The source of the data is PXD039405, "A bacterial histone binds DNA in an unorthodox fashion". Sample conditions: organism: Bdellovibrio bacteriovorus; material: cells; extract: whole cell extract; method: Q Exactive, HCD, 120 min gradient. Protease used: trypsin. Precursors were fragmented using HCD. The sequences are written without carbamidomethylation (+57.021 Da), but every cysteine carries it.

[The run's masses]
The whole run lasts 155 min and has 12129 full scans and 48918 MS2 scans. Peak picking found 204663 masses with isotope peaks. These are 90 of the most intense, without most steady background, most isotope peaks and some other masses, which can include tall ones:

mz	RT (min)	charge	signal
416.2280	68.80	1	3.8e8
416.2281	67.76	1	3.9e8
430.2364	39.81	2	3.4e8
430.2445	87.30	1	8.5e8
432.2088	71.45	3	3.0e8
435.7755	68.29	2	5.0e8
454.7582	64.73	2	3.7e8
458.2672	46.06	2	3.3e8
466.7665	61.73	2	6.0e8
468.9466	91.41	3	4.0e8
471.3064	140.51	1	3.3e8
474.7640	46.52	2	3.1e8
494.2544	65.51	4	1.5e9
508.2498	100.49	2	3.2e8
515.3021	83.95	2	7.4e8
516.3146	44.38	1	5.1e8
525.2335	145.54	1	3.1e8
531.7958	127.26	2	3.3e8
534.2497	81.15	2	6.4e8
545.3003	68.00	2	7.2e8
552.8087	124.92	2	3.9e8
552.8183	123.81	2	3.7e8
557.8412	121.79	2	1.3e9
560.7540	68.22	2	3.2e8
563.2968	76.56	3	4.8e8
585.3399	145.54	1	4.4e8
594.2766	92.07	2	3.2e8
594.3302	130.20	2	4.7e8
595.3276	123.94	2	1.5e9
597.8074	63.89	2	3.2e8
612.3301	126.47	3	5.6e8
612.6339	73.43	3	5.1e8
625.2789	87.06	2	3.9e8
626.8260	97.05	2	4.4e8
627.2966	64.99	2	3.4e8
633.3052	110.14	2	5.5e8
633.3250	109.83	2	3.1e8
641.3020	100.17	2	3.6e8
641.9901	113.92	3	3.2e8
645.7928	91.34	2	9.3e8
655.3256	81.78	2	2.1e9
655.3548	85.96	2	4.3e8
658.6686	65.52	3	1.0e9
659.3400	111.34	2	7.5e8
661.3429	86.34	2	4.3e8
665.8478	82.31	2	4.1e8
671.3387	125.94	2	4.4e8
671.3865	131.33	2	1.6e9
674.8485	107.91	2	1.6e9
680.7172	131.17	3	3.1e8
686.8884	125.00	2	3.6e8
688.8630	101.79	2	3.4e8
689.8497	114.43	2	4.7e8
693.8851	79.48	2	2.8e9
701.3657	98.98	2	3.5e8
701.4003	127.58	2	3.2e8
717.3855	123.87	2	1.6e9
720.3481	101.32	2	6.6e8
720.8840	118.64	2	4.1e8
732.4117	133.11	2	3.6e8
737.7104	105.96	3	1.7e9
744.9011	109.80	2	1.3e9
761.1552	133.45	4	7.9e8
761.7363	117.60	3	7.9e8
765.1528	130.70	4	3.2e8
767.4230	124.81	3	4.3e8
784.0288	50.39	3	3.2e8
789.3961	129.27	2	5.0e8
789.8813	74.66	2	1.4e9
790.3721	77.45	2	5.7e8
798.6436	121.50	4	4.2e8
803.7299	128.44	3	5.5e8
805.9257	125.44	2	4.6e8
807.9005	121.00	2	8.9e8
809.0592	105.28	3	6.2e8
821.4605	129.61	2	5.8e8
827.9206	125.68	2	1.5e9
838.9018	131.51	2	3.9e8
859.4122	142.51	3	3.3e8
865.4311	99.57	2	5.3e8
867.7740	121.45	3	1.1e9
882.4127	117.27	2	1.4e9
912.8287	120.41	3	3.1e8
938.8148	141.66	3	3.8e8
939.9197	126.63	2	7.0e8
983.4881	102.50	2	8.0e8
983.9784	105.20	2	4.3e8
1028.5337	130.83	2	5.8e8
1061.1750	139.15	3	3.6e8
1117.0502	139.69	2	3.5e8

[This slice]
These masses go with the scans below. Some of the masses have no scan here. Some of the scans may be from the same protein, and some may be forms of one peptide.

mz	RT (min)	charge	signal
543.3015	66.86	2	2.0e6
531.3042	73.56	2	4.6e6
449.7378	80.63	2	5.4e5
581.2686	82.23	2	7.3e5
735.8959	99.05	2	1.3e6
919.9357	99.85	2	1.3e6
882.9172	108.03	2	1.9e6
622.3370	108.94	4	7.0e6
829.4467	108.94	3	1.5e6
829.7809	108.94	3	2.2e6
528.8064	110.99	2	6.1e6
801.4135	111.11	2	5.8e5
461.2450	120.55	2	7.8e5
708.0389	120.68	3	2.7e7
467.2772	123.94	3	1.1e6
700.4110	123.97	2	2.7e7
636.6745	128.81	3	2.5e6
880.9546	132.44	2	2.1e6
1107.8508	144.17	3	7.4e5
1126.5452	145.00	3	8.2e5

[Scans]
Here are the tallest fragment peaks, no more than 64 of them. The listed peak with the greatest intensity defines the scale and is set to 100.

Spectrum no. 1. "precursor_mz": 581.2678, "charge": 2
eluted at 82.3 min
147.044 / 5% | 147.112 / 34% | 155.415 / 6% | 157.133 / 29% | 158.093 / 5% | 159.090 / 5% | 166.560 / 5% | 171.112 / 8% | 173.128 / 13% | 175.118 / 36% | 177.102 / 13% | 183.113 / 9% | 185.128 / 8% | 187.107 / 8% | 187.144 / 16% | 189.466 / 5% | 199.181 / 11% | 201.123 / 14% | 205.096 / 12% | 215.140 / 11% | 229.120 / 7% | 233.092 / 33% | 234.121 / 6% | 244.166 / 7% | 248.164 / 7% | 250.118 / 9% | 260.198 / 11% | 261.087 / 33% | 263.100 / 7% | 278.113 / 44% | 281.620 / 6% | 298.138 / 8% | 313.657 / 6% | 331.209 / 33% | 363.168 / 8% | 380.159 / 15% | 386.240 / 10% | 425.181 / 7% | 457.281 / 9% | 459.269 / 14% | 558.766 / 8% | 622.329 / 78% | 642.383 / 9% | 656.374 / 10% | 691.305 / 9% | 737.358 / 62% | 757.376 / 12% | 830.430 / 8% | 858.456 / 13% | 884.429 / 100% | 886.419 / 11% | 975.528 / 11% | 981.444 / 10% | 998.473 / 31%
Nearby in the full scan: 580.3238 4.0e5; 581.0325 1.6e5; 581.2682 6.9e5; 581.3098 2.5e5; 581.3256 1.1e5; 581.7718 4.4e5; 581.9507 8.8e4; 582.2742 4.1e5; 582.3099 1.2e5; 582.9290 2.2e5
Possible identities:
1. YNFDYQGVR	very strong
Protein: Bacterial surface antigen (Bd2495, Q6MKB1)
Fragment matches:
  158.093 y1-NH3
  175.118 y1
  250.118 a2
  261.087 b2-NH3
  278.113 b2
  331.209 y3
  425.181 b3
  459.269 y4
  622.329 y5
  737.358 y6
  884.429 y7
  981.444 y8-NH3
  998.473 y8

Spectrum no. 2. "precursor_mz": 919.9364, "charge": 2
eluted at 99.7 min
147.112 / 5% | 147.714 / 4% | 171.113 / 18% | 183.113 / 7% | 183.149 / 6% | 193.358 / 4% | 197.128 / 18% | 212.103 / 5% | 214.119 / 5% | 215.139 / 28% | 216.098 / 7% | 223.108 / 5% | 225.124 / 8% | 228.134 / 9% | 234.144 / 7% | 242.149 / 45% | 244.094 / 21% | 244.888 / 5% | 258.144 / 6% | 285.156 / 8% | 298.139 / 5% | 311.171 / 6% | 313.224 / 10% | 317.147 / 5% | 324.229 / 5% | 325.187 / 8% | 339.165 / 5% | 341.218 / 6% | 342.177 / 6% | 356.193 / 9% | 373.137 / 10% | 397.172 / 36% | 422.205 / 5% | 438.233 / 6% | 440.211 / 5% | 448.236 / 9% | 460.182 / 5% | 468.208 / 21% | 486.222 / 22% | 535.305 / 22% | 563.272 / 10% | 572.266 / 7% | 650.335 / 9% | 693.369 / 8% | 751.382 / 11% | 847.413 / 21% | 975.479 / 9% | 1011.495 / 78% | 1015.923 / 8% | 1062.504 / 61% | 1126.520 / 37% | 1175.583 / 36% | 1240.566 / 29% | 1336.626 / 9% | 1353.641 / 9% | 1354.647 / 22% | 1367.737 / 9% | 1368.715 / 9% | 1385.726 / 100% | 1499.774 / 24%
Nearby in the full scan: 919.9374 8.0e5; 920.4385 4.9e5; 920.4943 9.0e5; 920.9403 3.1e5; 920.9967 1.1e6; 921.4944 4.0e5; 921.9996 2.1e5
Possible identities:
1. EIDGALNDPYTDSTLSK	very strong
Protein: Bacterial surface antigen (Bd2495, Q6MKB1)
Fragment matches:
  147.112 y1
  215.139 a2
  225.124 b2-H2O
  234.144 y2
  244.094 int DGA
  356.193 int GALN
  397.172 b4-H2O
  440.211 int LNDP
  468.208 b5-H2O
  486.222 b5
  535.305 y5
  650.335 y6
  751.382 y7
  1011.495 y9
  1126.520 y10
  1240.566 y11
  1336.626 y12-NH3
  1353.641 y12
Probable co-eluting peptide: IGAVNPILSQGNIDATEK (2+, m/z 920.50): b2 171.113, b3 242.149, b4 341.218, y4 448.236, y8 847.413, y10 1062.504, y11 1175.583, y13 1385.726, y14 1499.774

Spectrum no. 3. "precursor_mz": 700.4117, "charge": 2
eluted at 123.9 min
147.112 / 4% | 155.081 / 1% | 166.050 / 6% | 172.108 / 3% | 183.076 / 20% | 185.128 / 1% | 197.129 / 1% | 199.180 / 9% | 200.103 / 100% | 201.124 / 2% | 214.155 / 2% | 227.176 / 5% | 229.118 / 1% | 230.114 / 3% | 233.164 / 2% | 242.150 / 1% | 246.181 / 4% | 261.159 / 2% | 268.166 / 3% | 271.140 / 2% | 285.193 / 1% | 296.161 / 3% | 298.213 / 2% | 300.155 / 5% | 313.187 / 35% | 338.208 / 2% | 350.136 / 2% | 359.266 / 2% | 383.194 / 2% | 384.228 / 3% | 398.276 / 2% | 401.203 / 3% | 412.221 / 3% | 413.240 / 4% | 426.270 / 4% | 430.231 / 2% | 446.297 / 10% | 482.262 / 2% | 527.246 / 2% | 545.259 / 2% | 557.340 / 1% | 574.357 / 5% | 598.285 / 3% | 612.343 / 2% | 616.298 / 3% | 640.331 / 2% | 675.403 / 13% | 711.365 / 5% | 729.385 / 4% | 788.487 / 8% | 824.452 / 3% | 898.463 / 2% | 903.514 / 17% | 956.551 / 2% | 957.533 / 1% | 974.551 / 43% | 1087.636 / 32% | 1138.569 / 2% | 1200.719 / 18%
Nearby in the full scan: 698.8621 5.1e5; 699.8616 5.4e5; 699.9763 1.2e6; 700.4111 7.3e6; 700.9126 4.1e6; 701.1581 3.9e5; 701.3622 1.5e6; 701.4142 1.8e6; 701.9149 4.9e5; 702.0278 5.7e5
Possible identities:
1. AQIIADITQSLVK	very strong
Protein: 4-oxalocrotonate tautomerase-like domain-containing protein (yhhW, Q6MH71)
Fragment matches:
  147.112 y1
  172.108 a2
  183.076 b2-NH3
  185.128 int IA
  199.180 int II-CO
  200.103 b2
  201.124 int SL
  214.155 int QI-CO
  227.176 int II
  229.118 int DI
  230.114 int TQ
  242.150 int QI
  246.181 y2
  285.193 a3
  296.161 b3-NH3
  298.213 int IIA
  300.155 int IAD
  313.187 b3
  338.208 y6++
  359.266 y3
  398.276 a4
  401.203 int ADIT
  413.240 int IIAD
  426.270 b4
  430.231 int ITQS
  446.297 y4
  574.357 y5
  675.403 y6
  788.487 y7
  903.514 y8
  957.533 y9-NH3
  974.551 y9
  1087.636 y10
  1200.719 y11

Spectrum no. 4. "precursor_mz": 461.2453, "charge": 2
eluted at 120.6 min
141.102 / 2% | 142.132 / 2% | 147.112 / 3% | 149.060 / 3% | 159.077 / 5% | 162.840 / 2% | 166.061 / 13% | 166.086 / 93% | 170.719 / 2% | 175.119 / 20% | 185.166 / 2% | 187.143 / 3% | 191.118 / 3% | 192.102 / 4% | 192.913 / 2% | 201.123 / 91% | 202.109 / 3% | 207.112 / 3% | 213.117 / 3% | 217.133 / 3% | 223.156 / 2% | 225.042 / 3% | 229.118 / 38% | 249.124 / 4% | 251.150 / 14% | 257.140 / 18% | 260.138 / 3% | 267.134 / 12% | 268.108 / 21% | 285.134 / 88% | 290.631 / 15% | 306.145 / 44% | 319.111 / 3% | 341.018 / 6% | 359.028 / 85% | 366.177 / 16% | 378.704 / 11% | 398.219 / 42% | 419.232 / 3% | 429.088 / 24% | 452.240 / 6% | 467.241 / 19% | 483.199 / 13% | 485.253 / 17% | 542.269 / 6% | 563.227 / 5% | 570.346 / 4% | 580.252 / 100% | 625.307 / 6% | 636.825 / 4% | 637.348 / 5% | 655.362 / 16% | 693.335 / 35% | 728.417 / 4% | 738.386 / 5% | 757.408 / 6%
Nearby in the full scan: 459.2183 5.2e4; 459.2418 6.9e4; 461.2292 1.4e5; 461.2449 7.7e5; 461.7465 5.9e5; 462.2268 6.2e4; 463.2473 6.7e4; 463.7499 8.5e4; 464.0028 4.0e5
Possible identities:
1. FHLSIGTF	very strong
Protein: Bacterial surface antigen (Bd2495, Q6MKB1)
Fragment matches:
  166.086 y1
  249.124 y2-H2O
  257.140 a2
  267.134 y2
  285.134 b2
  306.145 y3-H2O
  378.704 b7++
  398.219 b3
  419.232 y4-H2O
  452.240 precursor-H2O++
  467.241 b4-H2O
  485.253 b4
  637.348 y6
  655.362 b6
  738.386 b7-H2O

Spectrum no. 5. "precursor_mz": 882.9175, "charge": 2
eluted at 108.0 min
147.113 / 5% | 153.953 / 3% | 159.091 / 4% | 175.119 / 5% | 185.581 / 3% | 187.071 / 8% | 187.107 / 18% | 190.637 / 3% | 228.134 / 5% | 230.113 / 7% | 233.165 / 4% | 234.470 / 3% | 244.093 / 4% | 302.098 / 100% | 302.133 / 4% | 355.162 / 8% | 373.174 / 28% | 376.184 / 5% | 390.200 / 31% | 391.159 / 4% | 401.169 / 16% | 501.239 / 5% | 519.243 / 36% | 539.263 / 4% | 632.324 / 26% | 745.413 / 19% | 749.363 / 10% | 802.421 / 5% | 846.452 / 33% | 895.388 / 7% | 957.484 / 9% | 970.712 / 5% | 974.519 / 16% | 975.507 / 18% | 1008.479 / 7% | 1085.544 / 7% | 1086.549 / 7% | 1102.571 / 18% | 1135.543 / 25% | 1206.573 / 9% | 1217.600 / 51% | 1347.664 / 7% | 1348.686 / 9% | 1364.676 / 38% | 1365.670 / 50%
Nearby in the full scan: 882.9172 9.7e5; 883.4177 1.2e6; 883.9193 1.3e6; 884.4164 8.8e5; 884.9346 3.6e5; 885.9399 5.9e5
Possible identities:
1. ADDVFDQQTLIEGGEK	very strong
Protein: Bacterial surface antigen (Bd2495, Q6MKB1)
Fragment matches:
  147.113 y1
  187.071 b2
  230.113 int QT
  244.093 int DQ
  302.098 b3
  373.174 y4-NH3
  390.200 y4
  391.159 int FDQ
  401.169 b4
  501.239 y5-H2O
  519.243 y5
  632.324 y6
  745.413 y7
  846.452 y8
  957.484 y9-NH3
  974.519 y9
  1085.544 y10-NH3
  1086.549 y10-NH3 M+1
  1102.571 y10
  1217.600 y11
  1347.664 y12-NH3
  1364.676 y12
  1365.670 y12 M+1

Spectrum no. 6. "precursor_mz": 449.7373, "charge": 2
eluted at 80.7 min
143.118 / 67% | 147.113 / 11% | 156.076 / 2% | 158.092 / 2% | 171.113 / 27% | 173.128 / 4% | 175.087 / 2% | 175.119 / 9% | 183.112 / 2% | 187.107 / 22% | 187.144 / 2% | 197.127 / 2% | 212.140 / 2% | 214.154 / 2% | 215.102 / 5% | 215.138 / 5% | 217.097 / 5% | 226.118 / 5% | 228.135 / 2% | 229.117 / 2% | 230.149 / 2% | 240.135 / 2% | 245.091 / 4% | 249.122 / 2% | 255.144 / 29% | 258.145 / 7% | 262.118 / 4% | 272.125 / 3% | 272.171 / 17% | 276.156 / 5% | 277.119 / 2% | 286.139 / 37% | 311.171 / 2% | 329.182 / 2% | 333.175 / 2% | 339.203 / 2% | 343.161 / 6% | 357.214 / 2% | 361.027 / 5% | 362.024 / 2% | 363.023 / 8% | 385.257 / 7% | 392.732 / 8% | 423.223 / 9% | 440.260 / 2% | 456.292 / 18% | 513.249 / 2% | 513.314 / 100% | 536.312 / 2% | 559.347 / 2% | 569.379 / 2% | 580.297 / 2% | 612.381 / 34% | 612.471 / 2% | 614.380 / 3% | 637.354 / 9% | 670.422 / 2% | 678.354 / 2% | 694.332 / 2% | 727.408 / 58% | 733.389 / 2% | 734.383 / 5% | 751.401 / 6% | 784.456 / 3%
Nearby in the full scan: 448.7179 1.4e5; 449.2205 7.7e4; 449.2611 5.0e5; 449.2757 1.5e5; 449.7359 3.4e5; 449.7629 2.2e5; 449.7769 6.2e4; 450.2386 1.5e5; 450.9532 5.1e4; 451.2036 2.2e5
Possible identities:
1. FNTLFEK	strong
Protein: Multidrug resistance protein MdtF (mdtF, Q8X3J5, Escherichia coli)
Fragment matches:
  147.113 y1
  245.091 b2-NH3
  258.145 y2-H2O
  262.118 b2
  276.156 y2
  423.223 y3
  536.312 y4
  637.354 y5
  733.389 y6-H2O
  751.401 y6
Probable co-eluting peptide: GIDVGAIPR (2+, m/z 449.26): b2 171.113, y1 175.119, y2 272.171, b3 286.139, y3 385.257, y4 456.292, y5 513.314, y6 612.381, y7 727.408

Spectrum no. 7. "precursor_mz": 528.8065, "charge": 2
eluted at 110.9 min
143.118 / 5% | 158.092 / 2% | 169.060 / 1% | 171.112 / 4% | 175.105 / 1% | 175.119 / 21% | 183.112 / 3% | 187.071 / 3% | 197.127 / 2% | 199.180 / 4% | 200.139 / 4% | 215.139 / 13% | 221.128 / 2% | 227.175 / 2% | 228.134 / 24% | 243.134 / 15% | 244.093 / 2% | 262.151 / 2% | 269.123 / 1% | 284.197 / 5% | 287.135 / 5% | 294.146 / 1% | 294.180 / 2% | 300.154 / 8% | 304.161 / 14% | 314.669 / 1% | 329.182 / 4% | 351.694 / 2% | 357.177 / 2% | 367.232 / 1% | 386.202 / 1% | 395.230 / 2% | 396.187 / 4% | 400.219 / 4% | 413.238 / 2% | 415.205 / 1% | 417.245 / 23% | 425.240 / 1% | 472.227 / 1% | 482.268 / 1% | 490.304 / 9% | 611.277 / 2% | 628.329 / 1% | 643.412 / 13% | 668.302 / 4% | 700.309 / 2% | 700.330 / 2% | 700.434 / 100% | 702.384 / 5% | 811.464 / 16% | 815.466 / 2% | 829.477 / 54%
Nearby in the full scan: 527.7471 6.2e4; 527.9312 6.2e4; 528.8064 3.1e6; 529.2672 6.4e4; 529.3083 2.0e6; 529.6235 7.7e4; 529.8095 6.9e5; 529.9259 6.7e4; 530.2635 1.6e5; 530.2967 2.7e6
Possible identities:
1. GGLEGLLIER	very strong
Protein: Rhodanese domain-containing protein (Bd0460, Q6MQK6)
Fragment matches:
  143.118 int GL-CO
  158.092 y1-NH3
  169.060 int EG-H2O
  171.112 int GL
  175.119 y1
  187.071 int EG
  199.180 int LL-CO
  200.139 a3
  215.139 int LE-CO
  227.175 int LL
  228.134 b3
  243.134 int LE
  284.197 int GLL
  287.135 y2-NH3
  300.154 int GLE
  304.161 y2
  329.182 a4
  357.177 b4
  396.187 b5-H2O
  400.219 y3-NH3
  413.238 int LEGL
  417.245 y3
  643.412 y5
  700.434 y6
  811.464 y7-H2O
  829.477 y7

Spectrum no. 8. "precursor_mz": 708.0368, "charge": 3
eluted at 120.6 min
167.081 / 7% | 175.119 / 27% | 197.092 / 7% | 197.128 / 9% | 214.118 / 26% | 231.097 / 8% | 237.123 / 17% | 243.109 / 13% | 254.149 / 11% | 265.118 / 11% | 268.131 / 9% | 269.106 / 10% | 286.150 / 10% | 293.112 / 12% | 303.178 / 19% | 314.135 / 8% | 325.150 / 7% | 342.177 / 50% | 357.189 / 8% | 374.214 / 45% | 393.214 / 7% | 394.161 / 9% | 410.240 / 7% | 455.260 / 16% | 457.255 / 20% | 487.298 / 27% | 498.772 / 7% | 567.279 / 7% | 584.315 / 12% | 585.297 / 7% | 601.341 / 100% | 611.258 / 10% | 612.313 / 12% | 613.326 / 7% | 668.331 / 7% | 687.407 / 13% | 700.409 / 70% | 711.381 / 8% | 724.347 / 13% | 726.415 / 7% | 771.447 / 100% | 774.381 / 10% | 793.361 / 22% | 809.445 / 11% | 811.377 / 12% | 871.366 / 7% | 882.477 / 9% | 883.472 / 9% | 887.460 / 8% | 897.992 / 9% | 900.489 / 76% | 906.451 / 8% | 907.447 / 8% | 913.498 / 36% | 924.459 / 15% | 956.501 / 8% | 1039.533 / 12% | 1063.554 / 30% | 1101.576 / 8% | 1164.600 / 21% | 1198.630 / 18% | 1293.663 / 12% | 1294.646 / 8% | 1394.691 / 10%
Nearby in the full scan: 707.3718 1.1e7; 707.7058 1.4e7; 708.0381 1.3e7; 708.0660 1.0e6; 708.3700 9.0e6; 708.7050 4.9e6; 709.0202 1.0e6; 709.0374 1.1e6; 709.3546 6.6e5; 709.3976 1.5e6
Possible identities:
1. MHLDNISLPSTPEGALEAVK	strong
Protein: Rhodanese domain-containing protein (Bd0460, Q6MQK6)
Fragment matches:
  269.106 b2
  457.255 y9++
  498.772 y10-H2O++
  611.258 b5
  687.407 y7
  724.347 b6
  793.361 b7-H2O
  811.377 b7
  906.451 b8-H2O
  907.447 b8-H2O M+1
  913.498 y9
  924.459 b8
  1101.576 y11
  1198.630 y12

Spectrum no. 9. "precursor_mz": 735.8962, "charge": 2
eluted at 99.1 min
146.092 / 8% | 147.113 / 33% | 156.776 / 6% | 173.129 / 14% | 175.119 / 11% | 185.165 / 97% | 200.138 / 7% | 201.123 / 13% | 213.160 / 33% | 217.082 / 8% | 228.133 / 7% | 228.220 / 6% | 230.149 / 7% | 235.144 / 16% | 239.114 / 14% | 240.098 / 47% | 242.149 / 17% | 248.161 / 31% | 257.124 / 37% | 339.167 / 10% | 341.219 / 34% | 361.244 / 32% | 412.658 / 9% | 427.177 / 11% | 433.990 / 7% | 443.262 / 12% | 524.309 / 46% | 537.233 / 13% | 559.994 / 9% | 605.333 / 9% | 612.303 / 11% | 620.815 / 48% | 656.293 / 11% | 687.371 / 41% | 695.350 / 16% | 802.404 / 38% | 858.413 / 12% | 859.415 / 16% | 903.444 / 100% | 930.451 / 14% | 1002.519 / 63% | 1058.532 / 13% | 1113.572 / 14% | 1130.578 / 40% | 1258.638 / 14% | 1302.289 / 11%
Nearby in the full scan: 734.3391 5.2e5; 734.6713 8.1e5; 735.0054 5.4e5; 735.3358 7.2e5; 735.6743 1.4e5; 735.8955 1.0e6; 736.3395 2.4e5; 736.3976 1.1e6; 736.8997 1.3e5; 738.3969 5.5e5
Possible identities:
1. VLQQVTDYYLTK	very strong
Protein: Multidrug resistance protein MdtF (mdtF, Q8X3J5, Escherichia coli)
Fragment matches:
  147.113 y1
  173.129 int VT-CO
  185.165 a2
  200.138 int QV-CO
  201.123 int VT
  213.160 b2
  217.082 int TD
  228.133 int QV
  230.149 y2-H2O
  242.149 int LQ
  248.161 y2
  257.124 int QQ
  341.219 b3
  361.244 y3
  524.309 y4
  620.815 y10-H2O++
  687.371 y5
  802.404 y6
  903.444 y7
  930.451 b8-NH3
  1002.519 y8
  1130.578 y9
  1258.638 y10

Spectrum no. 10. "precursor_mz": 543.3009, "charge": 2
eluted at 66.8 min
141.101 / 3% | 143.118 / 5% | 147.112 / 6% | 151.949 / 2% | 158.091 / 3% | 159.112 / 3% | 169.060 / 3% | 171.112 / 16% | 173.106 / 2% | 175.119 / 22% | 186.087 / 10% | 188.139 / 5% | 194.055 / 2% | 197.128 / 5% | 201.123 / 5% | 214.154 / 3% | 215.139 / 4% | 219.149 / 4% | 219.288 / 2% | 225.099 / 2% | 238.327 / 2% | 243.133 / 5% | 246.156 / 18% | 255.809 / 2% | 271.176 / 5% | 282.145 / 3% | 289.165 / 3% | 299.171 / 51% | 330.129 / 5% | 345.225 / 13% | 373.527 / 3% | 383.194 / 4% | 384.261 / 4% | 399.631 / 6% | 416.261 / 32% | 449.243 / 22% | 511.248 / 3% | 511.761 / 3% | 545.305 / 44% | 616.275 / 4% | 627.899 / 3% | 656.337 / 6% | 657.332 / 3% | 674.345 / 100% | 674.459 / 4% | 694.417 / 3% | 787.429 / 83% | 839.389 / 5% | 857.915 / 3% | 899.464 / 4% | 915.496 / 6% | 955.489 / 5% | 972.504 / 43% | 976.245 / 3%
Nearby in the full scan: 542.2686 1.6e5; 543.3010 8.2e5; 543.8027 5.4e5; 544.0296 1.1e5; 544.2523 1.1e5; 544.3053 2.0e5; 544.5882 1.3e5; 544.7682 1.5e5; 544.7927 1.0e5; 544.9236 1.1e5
Possible identities:
1. LGQIEEAVAR	very strong
Protein: Bacterial surface antigen (Bd2495, Q6MKB1)
Fragment matches:
  143.118 a2
  158.091 y1-NH3
  171.112 b2
  175.119 y1
  186.087 int GQ
  215.139 int IE-CO
  243.133 int IE
  246.156 y2
  271.176 a3
  282.145 b3-NH3
  299.171 b3
  330.129 int EEA
  345.225 y3
  416.261 y4
  449.243 y8-H2O++
  545.305 y5
  656.337 y6-H2O
  674.345 y6
  787.429 y7
  915.496 y8
  955.489 y9-NH3
  972.504 y9

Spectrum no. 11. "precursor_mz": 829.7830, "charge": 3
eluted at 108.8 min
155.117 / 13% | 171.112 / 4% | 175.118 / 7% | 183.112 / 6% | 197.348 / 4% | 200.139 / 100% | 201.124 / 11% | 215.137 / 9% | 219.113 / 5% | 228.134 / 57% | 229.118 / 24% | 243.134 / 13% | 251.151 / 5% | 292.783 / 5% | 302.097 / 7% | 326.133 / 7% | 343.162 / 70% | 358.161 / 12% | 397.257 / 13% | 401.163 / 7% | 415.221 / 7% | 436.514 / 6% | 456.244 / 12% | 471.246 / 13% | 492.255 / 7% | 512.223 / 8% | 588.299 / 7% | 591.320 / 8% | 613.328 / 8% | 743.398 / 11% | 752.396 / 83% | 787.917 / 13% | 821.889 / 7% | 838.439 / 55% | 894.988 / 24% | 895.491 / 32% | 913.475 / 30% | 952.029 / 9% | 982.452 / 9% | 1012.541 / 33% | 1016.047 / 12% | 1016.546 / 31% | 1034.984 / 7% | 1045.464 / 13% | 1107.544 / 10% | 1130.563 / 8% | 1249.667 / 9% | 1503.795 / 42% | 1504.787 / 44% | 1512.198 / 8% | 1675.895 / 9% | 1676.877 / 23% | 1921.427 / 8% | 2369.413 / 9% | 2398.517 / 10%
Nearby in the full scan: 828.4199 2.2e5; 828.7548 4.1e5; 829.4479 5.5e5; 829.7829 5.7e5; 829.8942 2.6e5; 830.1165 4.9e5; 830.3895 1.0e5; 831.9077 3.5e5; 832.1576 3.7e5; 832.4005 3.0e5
Possible identities:
1. NIDIELITAPGTHVVAQTTDHIK via the M+1 peak	very strong
Protein: YbbR-like domain-containing protein (Bd1930, Q6MLS5)
Fragment matches:
  171.112 int VA
  200.139 a2
  201.124 int ID-CO
  215.137 int IT
  228.134 b2
  229.118 int ID
  243.134 int IE
  251.151 int HI
  326.133 b3-NH3
  343.162 b3
  358.161 int DIE
  397.257 y3
  456.244 b4
  471.246 int IDIE
  492.255 int PGTHV
  591.320 int PGTHVV
  613.328 y5
  743.398 y14-H2O++
  752.396 y14++
  787.917 y15++
  838.439 y16++
  894.988 y17++
  895.491 b8-NH3
  913.475 y8
  1012.541 y9
  1016.047 y19++
  1016.546 y19++ M+1
  1503.795 y14
  1504.787 y14 M+1
  1675.895 y16

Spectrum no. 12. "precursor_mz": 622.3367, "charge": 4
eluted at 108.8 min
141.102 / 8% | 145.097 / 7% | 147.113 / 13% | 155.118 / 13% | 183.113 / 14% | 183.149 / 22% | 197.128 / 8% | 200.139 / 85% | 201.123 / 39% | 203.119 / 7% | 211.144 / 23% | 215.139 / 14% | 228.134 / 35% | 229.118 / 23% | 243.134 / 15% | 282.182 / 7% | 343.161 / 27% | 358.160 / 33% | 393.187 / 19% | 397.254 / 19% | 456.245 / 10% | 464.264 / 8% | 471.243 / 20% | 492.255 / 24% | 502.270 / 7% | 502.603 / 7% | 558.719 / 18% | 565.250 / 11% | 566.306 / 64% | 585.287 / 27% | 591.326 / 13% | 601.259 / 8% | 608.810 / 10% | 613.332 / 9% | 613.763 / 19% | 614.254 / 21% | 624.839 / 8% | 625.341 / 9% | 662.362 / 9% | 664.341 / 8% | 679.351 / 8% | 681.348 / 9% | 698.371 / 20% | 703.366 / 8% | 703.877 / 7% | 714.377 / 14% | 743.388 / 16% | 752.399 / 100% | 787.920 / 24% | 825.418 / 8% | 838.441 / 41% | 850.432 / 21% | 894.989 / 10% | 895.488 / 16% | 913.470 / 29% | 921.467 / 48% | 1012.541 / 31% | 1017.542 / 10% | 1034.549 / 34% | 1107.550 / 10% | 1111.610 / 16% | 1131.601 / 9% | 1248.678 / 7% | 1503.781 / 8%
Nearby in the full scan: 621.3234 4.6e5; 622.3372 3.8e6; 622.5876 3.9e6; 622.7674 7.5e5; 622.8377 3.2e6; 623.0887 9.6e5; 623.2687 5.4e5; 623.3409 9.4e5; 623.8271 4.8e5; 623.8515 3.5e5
Possible identities:
1. NIDIELITAPGTHVVAQTTDHIK	very strong
Protein: YbbR-like domain-containing protein (Bd1930, Q6MLS5)
Fragment matches:
  147.113 y1
  197.128 int IT-H2O
  200.139 a2
  201.123 int ID-CO
  215.139 int IT
  228.134 b2
  229.118 int ID
  243.134 int IE
  343.161 b3
  358.160 int DIE
  393.187 int PGTH
  397.254 y3
  456.245 b4
  471.243 int IDIE
  492.255 int PGTHV
  585.287 b5
  591.326 int PGTHVV
  613.332 y5
  624.839 y11++
  625.341 y11++ M+1
  681.348 b6-NH3
  698.371 b6
  703.877 y13++
  714.377 y6
  743.388 y14-H2O++
  752.399 y14++
  787.920 y15++
  838.441 y16++
  894.989 y17++
  895.488 y17++ M+1
  913.470 y8
  1012.541 y9
  1111.610 y10
  1248.678 y11
  1503.781 y14

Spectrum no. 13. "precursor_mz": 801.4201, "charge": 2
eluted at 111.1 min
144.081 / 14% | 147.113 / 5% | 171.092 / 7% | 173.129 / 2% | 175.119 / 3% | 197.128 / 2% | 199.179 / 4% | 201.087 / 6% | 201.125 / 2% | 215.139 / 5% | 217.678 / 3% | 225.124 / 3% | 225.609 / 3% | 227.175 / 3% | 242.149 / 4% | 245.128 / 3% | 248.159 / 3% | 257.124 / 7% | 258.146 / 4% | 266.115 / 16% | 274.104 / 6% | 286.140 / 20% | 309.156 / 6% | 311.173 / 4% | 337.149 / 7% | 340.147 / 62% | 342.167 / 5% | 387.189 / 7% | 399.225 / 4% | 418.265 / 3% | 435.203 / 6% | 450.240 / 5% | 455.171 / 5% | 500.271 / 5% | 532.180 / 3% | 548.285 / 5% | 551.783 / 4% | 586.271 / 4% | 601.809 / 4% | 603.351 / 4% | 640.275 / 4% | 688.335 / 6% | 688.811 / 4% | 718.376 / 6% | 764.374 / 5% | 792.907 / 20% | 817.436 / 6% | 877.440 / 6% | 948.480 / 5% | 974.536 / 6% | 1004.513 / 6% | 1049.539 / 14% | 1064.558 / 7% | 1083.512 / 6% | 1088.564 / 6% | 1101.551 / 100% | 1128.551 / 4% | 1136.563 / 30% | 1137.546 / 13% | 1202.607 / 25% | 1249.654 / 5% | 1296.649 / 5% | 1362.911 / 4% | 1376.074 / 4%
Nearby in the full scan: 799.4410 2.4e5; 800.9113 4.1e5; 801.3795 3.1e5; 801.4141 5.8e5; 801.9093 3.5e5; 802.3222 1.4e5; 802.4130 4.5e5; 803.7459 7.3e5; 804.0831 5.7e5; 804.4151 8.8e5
Possible identities:
1. GDLLTPSNLEESVAR via the M+1 peak	very weak
Protein: Bacterial surface antigen (Bd2495, Q6MKB1), if the peptide is right
Fragment matches:
  175.119 y1
  258.146 a3
  286.140 b3
  387.189 int ESVA
  399.225 b4
  450.240 y8-H2O++
  500.271 b5
  601.809 y11++
  1004.513 y9
  1101.551 y10
  1202.607 y11

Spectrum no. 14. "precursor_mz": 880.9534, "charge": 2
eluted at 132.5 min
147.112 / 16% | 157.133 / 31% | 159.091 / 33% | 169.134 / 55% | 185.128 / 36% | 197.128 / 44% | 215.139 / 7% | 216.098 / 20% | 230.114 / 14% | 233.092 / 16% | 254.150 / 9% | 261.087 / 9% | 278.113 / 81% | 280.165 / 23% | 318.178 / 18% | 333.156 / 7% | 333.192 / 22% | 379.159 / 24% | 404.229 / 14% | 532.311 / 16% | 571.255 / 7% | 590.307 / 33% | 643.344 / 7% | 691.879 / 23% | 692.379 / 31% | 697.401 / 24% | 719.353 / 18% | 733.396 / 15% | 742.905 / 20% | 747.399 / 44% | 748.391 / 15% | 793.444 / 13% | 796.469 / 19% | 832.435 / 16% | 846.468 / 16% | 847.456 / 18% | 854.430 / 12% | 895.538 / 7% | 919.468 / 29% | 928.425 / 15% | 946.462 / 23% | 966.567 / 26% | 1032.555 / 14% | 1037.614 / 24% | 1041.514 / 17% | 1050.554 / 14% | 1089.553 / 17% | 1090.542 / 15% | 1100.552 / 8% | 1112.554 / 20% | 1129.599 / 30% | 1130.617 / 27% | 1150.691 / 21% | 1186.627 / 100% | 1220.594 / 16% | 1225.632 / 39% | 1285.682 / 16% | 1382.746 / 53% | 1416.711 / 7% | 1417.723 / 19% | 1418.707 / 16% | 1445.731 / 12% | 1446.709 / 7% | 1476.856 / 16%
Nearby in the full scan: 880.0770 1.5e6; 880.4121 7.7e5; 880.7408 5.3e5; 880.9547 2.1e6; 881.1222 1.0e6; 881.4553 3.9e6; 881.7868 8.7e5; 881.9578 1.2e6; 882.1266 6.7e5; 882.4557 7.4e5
Possible identities:
1. YNTPVGPLSLEWAWK	very strong
Protein: Bacterial surface antigen (Bd2495, Q6MKB1)
Fragment matches:
  147.112 y1
  159.091 imm W
  254.150 int PVG
  261.087 b2-NH3
  278.113 b2
  333.192 y2
  379.159 b3
  404.229 y3
  590.307 y4
  643.344 y11++
  691.879 y12++
  692.379 y12++ M+1
  719.353 y5
  733.396 y13-H2O++
  832.435 y6
  919.468 y7
  1032.555 y8
  1129.599 y9
  1186.627 y10
  1285.682 y11
  1382.746 y12

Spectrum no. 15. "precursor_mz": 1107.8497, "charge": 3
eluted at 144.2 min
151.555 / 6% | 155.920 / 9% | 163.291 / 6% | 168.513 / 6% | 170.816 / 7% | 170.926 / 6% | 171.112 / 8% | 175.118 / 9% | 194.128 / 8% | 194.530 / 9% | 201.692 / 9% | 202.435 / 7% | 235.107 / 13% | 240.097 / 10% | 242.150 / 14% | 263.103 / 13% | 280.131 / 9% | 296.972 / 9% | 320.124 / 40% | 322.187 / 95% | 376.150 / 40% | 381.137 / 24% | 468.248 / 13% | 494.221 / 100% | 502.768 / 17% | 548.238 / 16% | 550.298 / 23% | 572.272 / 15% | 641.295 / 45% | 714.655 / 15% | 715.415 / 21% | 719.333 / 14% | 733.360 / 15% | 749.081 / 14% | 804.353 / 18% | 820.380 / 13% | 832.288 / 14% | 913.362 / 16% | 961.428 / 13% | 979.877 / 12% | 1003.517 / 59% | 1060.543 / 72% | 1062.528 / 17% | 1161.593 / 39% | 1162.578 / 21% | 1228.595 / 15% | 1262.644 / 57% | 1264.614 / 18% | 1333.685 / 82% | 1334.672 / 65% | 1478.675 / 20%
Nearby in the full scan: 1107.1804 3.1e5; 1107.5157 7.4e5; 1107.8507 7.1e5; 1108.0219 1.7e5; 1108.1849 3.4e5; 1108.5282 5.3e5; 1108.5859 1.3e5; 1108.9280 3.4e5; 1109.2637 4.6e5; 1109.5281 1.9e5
Possible identities:
1. DFGLDDSYPYDTLEQNIATTGPQLDLDFR via the M+2 peak	strong
Protein: Bacterial surface antigen (Bd2495, Q6MKB1)
Fragment matches:
  171.112 int GL
  175.118 y1
  235.107 a2
  242.150 int QL
  263.103 b2
  320.124 b3
  322.187 y2
  376.150 int PYD
  548.238 b5
  550.298 y4
  913.362 b8
  1003.517 y8
  1060.543 y9
  1161.593 y10
  1262.644 y11
  1333.685 y12

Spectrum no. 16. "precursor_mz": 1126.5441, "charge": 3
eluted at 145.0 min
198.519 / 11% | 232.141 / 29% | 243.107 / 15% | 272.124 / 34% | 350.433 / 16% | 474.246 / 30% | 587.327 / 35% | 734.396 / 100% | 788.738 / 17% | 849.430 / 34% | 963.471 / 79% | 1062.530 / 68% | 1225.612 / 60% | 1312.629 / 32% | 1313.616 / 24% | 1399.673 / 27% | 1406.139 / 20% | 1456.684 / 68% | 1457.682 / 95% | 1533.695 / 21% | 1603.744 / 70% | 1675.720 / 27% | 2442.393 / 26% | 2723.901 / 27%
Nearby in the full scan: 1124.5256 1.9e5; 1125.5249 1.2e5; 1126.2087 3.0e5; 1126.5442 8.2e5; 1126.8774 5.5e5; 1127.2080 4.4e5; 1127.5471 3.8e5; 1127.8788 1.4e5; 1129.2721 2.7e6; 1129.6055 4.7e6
Possible identities:
1. AEAMGVALSDINQTISTAFGSSYVNDFLNQGR via the M+1 peak	strong
Protein: Multidrug resistance protein MdtF (mdtF, Q8X3J5, Escherichia coli)
Fragment matches:
  232.141 y2
  272.124 b3
  474.246 y4
  587.327 y5
  734.396 y6
  849.430 y7
  963.471 y8
  1062.530 y9
  1225.612 y10
  1312.629 y11
  1399.673 y12
  1456.684 y13
  1457.682 y13 M+1
  1603.744 y14

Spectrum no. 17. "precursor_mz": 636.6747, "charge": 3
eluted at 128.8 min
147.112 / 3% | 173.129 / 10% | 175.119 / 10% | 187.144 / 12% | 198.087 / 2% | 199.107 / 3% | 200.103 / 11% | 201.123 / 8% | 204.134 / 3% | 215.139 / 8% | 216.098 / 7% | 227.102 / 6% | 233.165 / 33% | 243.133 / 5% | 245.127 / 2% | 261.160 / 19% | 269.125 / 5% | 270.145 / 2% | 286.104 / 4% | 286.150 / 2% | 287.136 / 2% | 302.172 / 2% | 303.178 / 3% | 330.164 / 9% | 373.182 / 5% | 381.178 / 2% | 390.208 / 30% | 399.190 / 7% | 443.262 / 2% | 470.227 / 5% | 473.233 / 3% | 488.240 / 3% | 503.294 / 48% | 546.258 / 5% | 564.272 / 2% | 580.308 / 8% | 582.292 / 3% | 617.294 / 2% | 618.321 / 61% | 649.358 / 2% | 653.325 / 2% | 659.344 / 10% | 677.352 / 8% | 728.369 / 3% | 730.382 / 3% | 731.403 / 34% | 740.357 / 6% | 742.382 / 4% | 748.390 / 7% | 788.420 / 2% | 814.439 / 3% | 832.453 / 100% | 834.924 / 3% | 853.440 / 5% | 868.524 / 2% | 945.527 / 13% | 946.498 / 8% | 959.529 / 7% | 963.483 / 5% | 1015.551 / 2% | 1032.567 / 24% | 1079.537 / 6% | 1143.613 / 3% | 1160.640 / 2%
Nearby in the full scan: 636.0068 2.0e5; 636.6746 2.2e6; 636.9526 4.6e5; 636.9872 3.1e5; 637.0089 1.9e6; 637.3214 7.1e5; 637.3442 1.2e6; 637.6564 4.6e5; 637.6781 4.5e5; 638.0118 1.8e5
Possible identities:
1. FLESSLAQSITLDISQR	very strong
Protein: YbbR-like domain-containing protein (Bd1930, Q6MLS5)
Fragment matches:
  173.129 int SL-CO
  175.119 y1
  187.144 int IT-CO
  198.087 int QS-H2O
  200.103 int AQ
  201.123 int SL
  215.139 int IT
  216.098 int QS
  233.165 a2
  243.133 int LE
  261.160 b2
  269.125 int AQS-H2O
  286.150 y2-NH3
  287.136 int AQS
  302.172 int SIT
  303.178 y2
  330.164 int LES
  373.182 y3-NH3
  390.208 b3
  503.294 y4
  546.258 b5-H2O
  564.272 b5
  618.321 y5
  649.358 a6
  659.344 b6-H2O
  677.352 b6
  730.382 b7-H2O
  731.403 y6
  748.390 b7
  814.439 y7-H2O
  832.453 y7
  945.527 y8
  963.483 b9
  1015.551 y9-NH3
  1032.567 y9
  1143.613 y10-NH3
  1160.640 y10

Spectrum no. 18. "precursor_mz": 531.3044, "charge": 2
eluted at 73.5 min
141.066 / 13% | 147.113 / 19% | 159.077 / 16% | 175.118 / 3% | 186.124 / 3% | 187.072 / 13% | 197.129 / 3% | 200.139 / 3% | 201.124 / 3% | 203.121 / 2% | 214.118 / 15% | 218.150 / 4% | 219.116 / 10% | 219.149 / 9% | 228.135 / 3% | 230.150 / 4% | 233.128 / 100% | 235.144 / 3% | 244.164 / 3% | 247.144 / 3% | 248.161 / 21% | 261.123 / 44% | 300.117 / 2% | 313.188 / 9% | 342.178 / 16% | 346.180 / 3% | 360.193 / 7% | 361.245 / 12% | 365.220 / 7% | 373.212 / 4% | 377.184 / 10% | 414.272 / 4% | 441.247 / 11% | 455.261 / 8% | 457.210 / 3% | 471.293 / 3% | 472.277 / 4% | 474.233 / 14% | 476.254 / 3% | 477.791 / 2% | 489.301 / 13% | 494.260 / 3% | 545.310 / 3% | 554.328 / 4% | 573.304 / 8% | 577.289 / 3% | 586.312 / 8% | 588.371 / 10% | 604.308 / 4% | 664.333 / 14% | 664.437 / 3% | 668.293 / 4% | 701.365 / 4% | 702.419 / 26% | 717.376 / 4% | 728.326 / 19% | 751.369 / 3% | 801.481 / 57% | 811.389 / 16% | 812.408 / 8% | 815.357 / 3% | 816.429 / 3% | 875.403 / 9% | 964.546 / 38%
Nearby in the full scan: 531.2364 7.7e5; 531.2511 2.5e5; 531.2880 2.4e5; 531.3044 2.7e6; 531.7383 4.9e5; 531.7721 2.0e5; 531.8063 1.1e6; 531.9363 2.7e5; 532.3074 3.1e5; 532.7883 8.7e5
Possible identities:
1. PYVNVQITK	very strong
Protein: 4-oxalocrotonate tautomerase-like domain-containing protein (yhhW, Q6MH71)
Fragment matches:
  147.113 y1
  186.124 int VN-CO
  200.139 int VQ-CO
  214.118 int VN
  228.135 int VQ
  230.150 y2-H2O
  233.128 a2
  248.161 y2
  261.123 b2
  313.188 int VNV
  342.178 b3-H2O
  360.193 b3
  361.245 y3
  377.184 int YVN
  441.247 int VNVQ
  455.261 int NVQI
  457.210 b4-NH3
  471.293 y4-H2O
  472.277 y4-NH3
  474.233 b4
  476.254 int YVNV
  489.301 y4
  545.310 a5
  573.304 b5
  588.371 y5
  701.365 b6
  702.419 y6
  801.481 y7
  964.546 y8
Probable co-eluting peptide: GEFSM[Oxidation]EFAK (2+, m/z 531.23): b2 187.072, y2 218.150, y3 365.220, y4 494.260, y6 728.326, y7 875.403

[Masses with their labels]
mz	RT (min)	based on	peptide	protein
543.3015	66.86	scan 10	LGQIEEAVAR	Bacterial surface antigen (Q6MKB1)
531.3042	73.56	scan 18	PYVNVQITK	yhhW
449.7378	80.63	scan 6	FNTLFEK	mdtF
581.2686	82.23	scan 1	YNFDYQGVR	Bacterial surface antigen (Q6MKB1)
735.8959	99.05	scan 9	VLQQVTDYYLTK	mdtF
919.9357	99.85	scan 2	EIDGALNDPYTDSTLSK	Bacterial surface antigen (Q6MKB1)
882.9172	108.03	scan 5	ADDVFDQQTLIEGGEK	Bacterial surface antigen (Q6MKB1)
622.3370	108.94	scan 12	NIDIELITAPGTHVVAQTTDHIK	YbbR-like domain-containing protein (Q6MLS5)
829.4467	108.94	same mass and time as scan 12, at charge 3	NIDIELITAPGTHVVAQTTDHIK	YbbR-like domain-containing protein (Q6MLS5)
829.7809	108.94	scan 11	NIDIELITAPGTHVVAQTTDHIK via the M+1 peak	YbbR-like domain-containing protein (Q6MLS5)
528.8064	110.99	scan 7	GGLEGLLIER	Rhodanese domain-containing protein (Q6MQK6)
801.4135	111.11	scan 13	GDLLTPSNLEESVAR via the M+1 peak (only a guess)	Bacterial surface antigen (Q6MKB1), if the peptide is right
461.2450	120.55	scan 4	FHLSIGTF	Bacterial surface antigen (Q6MKB1)
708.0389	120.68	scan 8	MHLDNISLPSTPEGALEAVK	Rhodanese domain-containing protein (Q6MQK6)
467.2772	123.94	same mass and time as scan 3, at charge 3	AQIIADITQSLVK	yhhW
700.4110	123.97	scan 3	AQIIADITQSLVK	yhhW
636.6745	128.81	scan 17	FLESSLAQSITLDISQR	YbbR-like domain-containing protein (Q6MLS5)
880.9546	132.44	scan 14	YNTPVGPLSLEWAWK	Bacterial surface antigen (Q6MKB1)
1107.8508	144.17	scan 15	DFGLDDSYPYDTLEQNIATTGPQLDLDFR via the M+2 peak	Bacterial surface antigen (Q6MKB1)
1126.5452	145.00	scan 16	AEAMGVALSDINQTISTAFGSSYVNDFLNQGR via the M+1 peak	mdtF

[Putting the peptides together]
- Scans 1, 2, 4, 5, 10, 14 and 15: 7 peptides of Bacterial surface antigen (Bd2495, Q6MKB1). These scans cover residues 119-134, 194-210, 255-263, 450-459, 700-728, 896-910 and 922-929 of its 929 residues. Scan 13 may belong here too.
- Scans 3 and 18: 2 peptides of 4-oxalocrotonate tautomerase-like domain-containing protein (yhhW, Q6MH71). These scans cover residues 2-10 and 18-30 of its 66 residues.
- Scans 6, 9 and 16: 3 peptides of Multidrug resistance protein MdtF (mdtF, Q8X3J5, Escherichia coli). These scans cover residues 514-520, 588-599 and 734-765 of its 1037 residues.
- Scans 7 and 8: 2 peptides of Rhodanese domain-containing protein (Bd0460, Q6MQK6). These scans cover residues 41-60 and 100-109 of its 111 residues.
- Scans 11, 12 and 17: 2 peptides of YbbR-like domain-containing protein (Bd1930, Q6MLS5). These scans cover residues 41-63 and 76-92 of its 140 residues.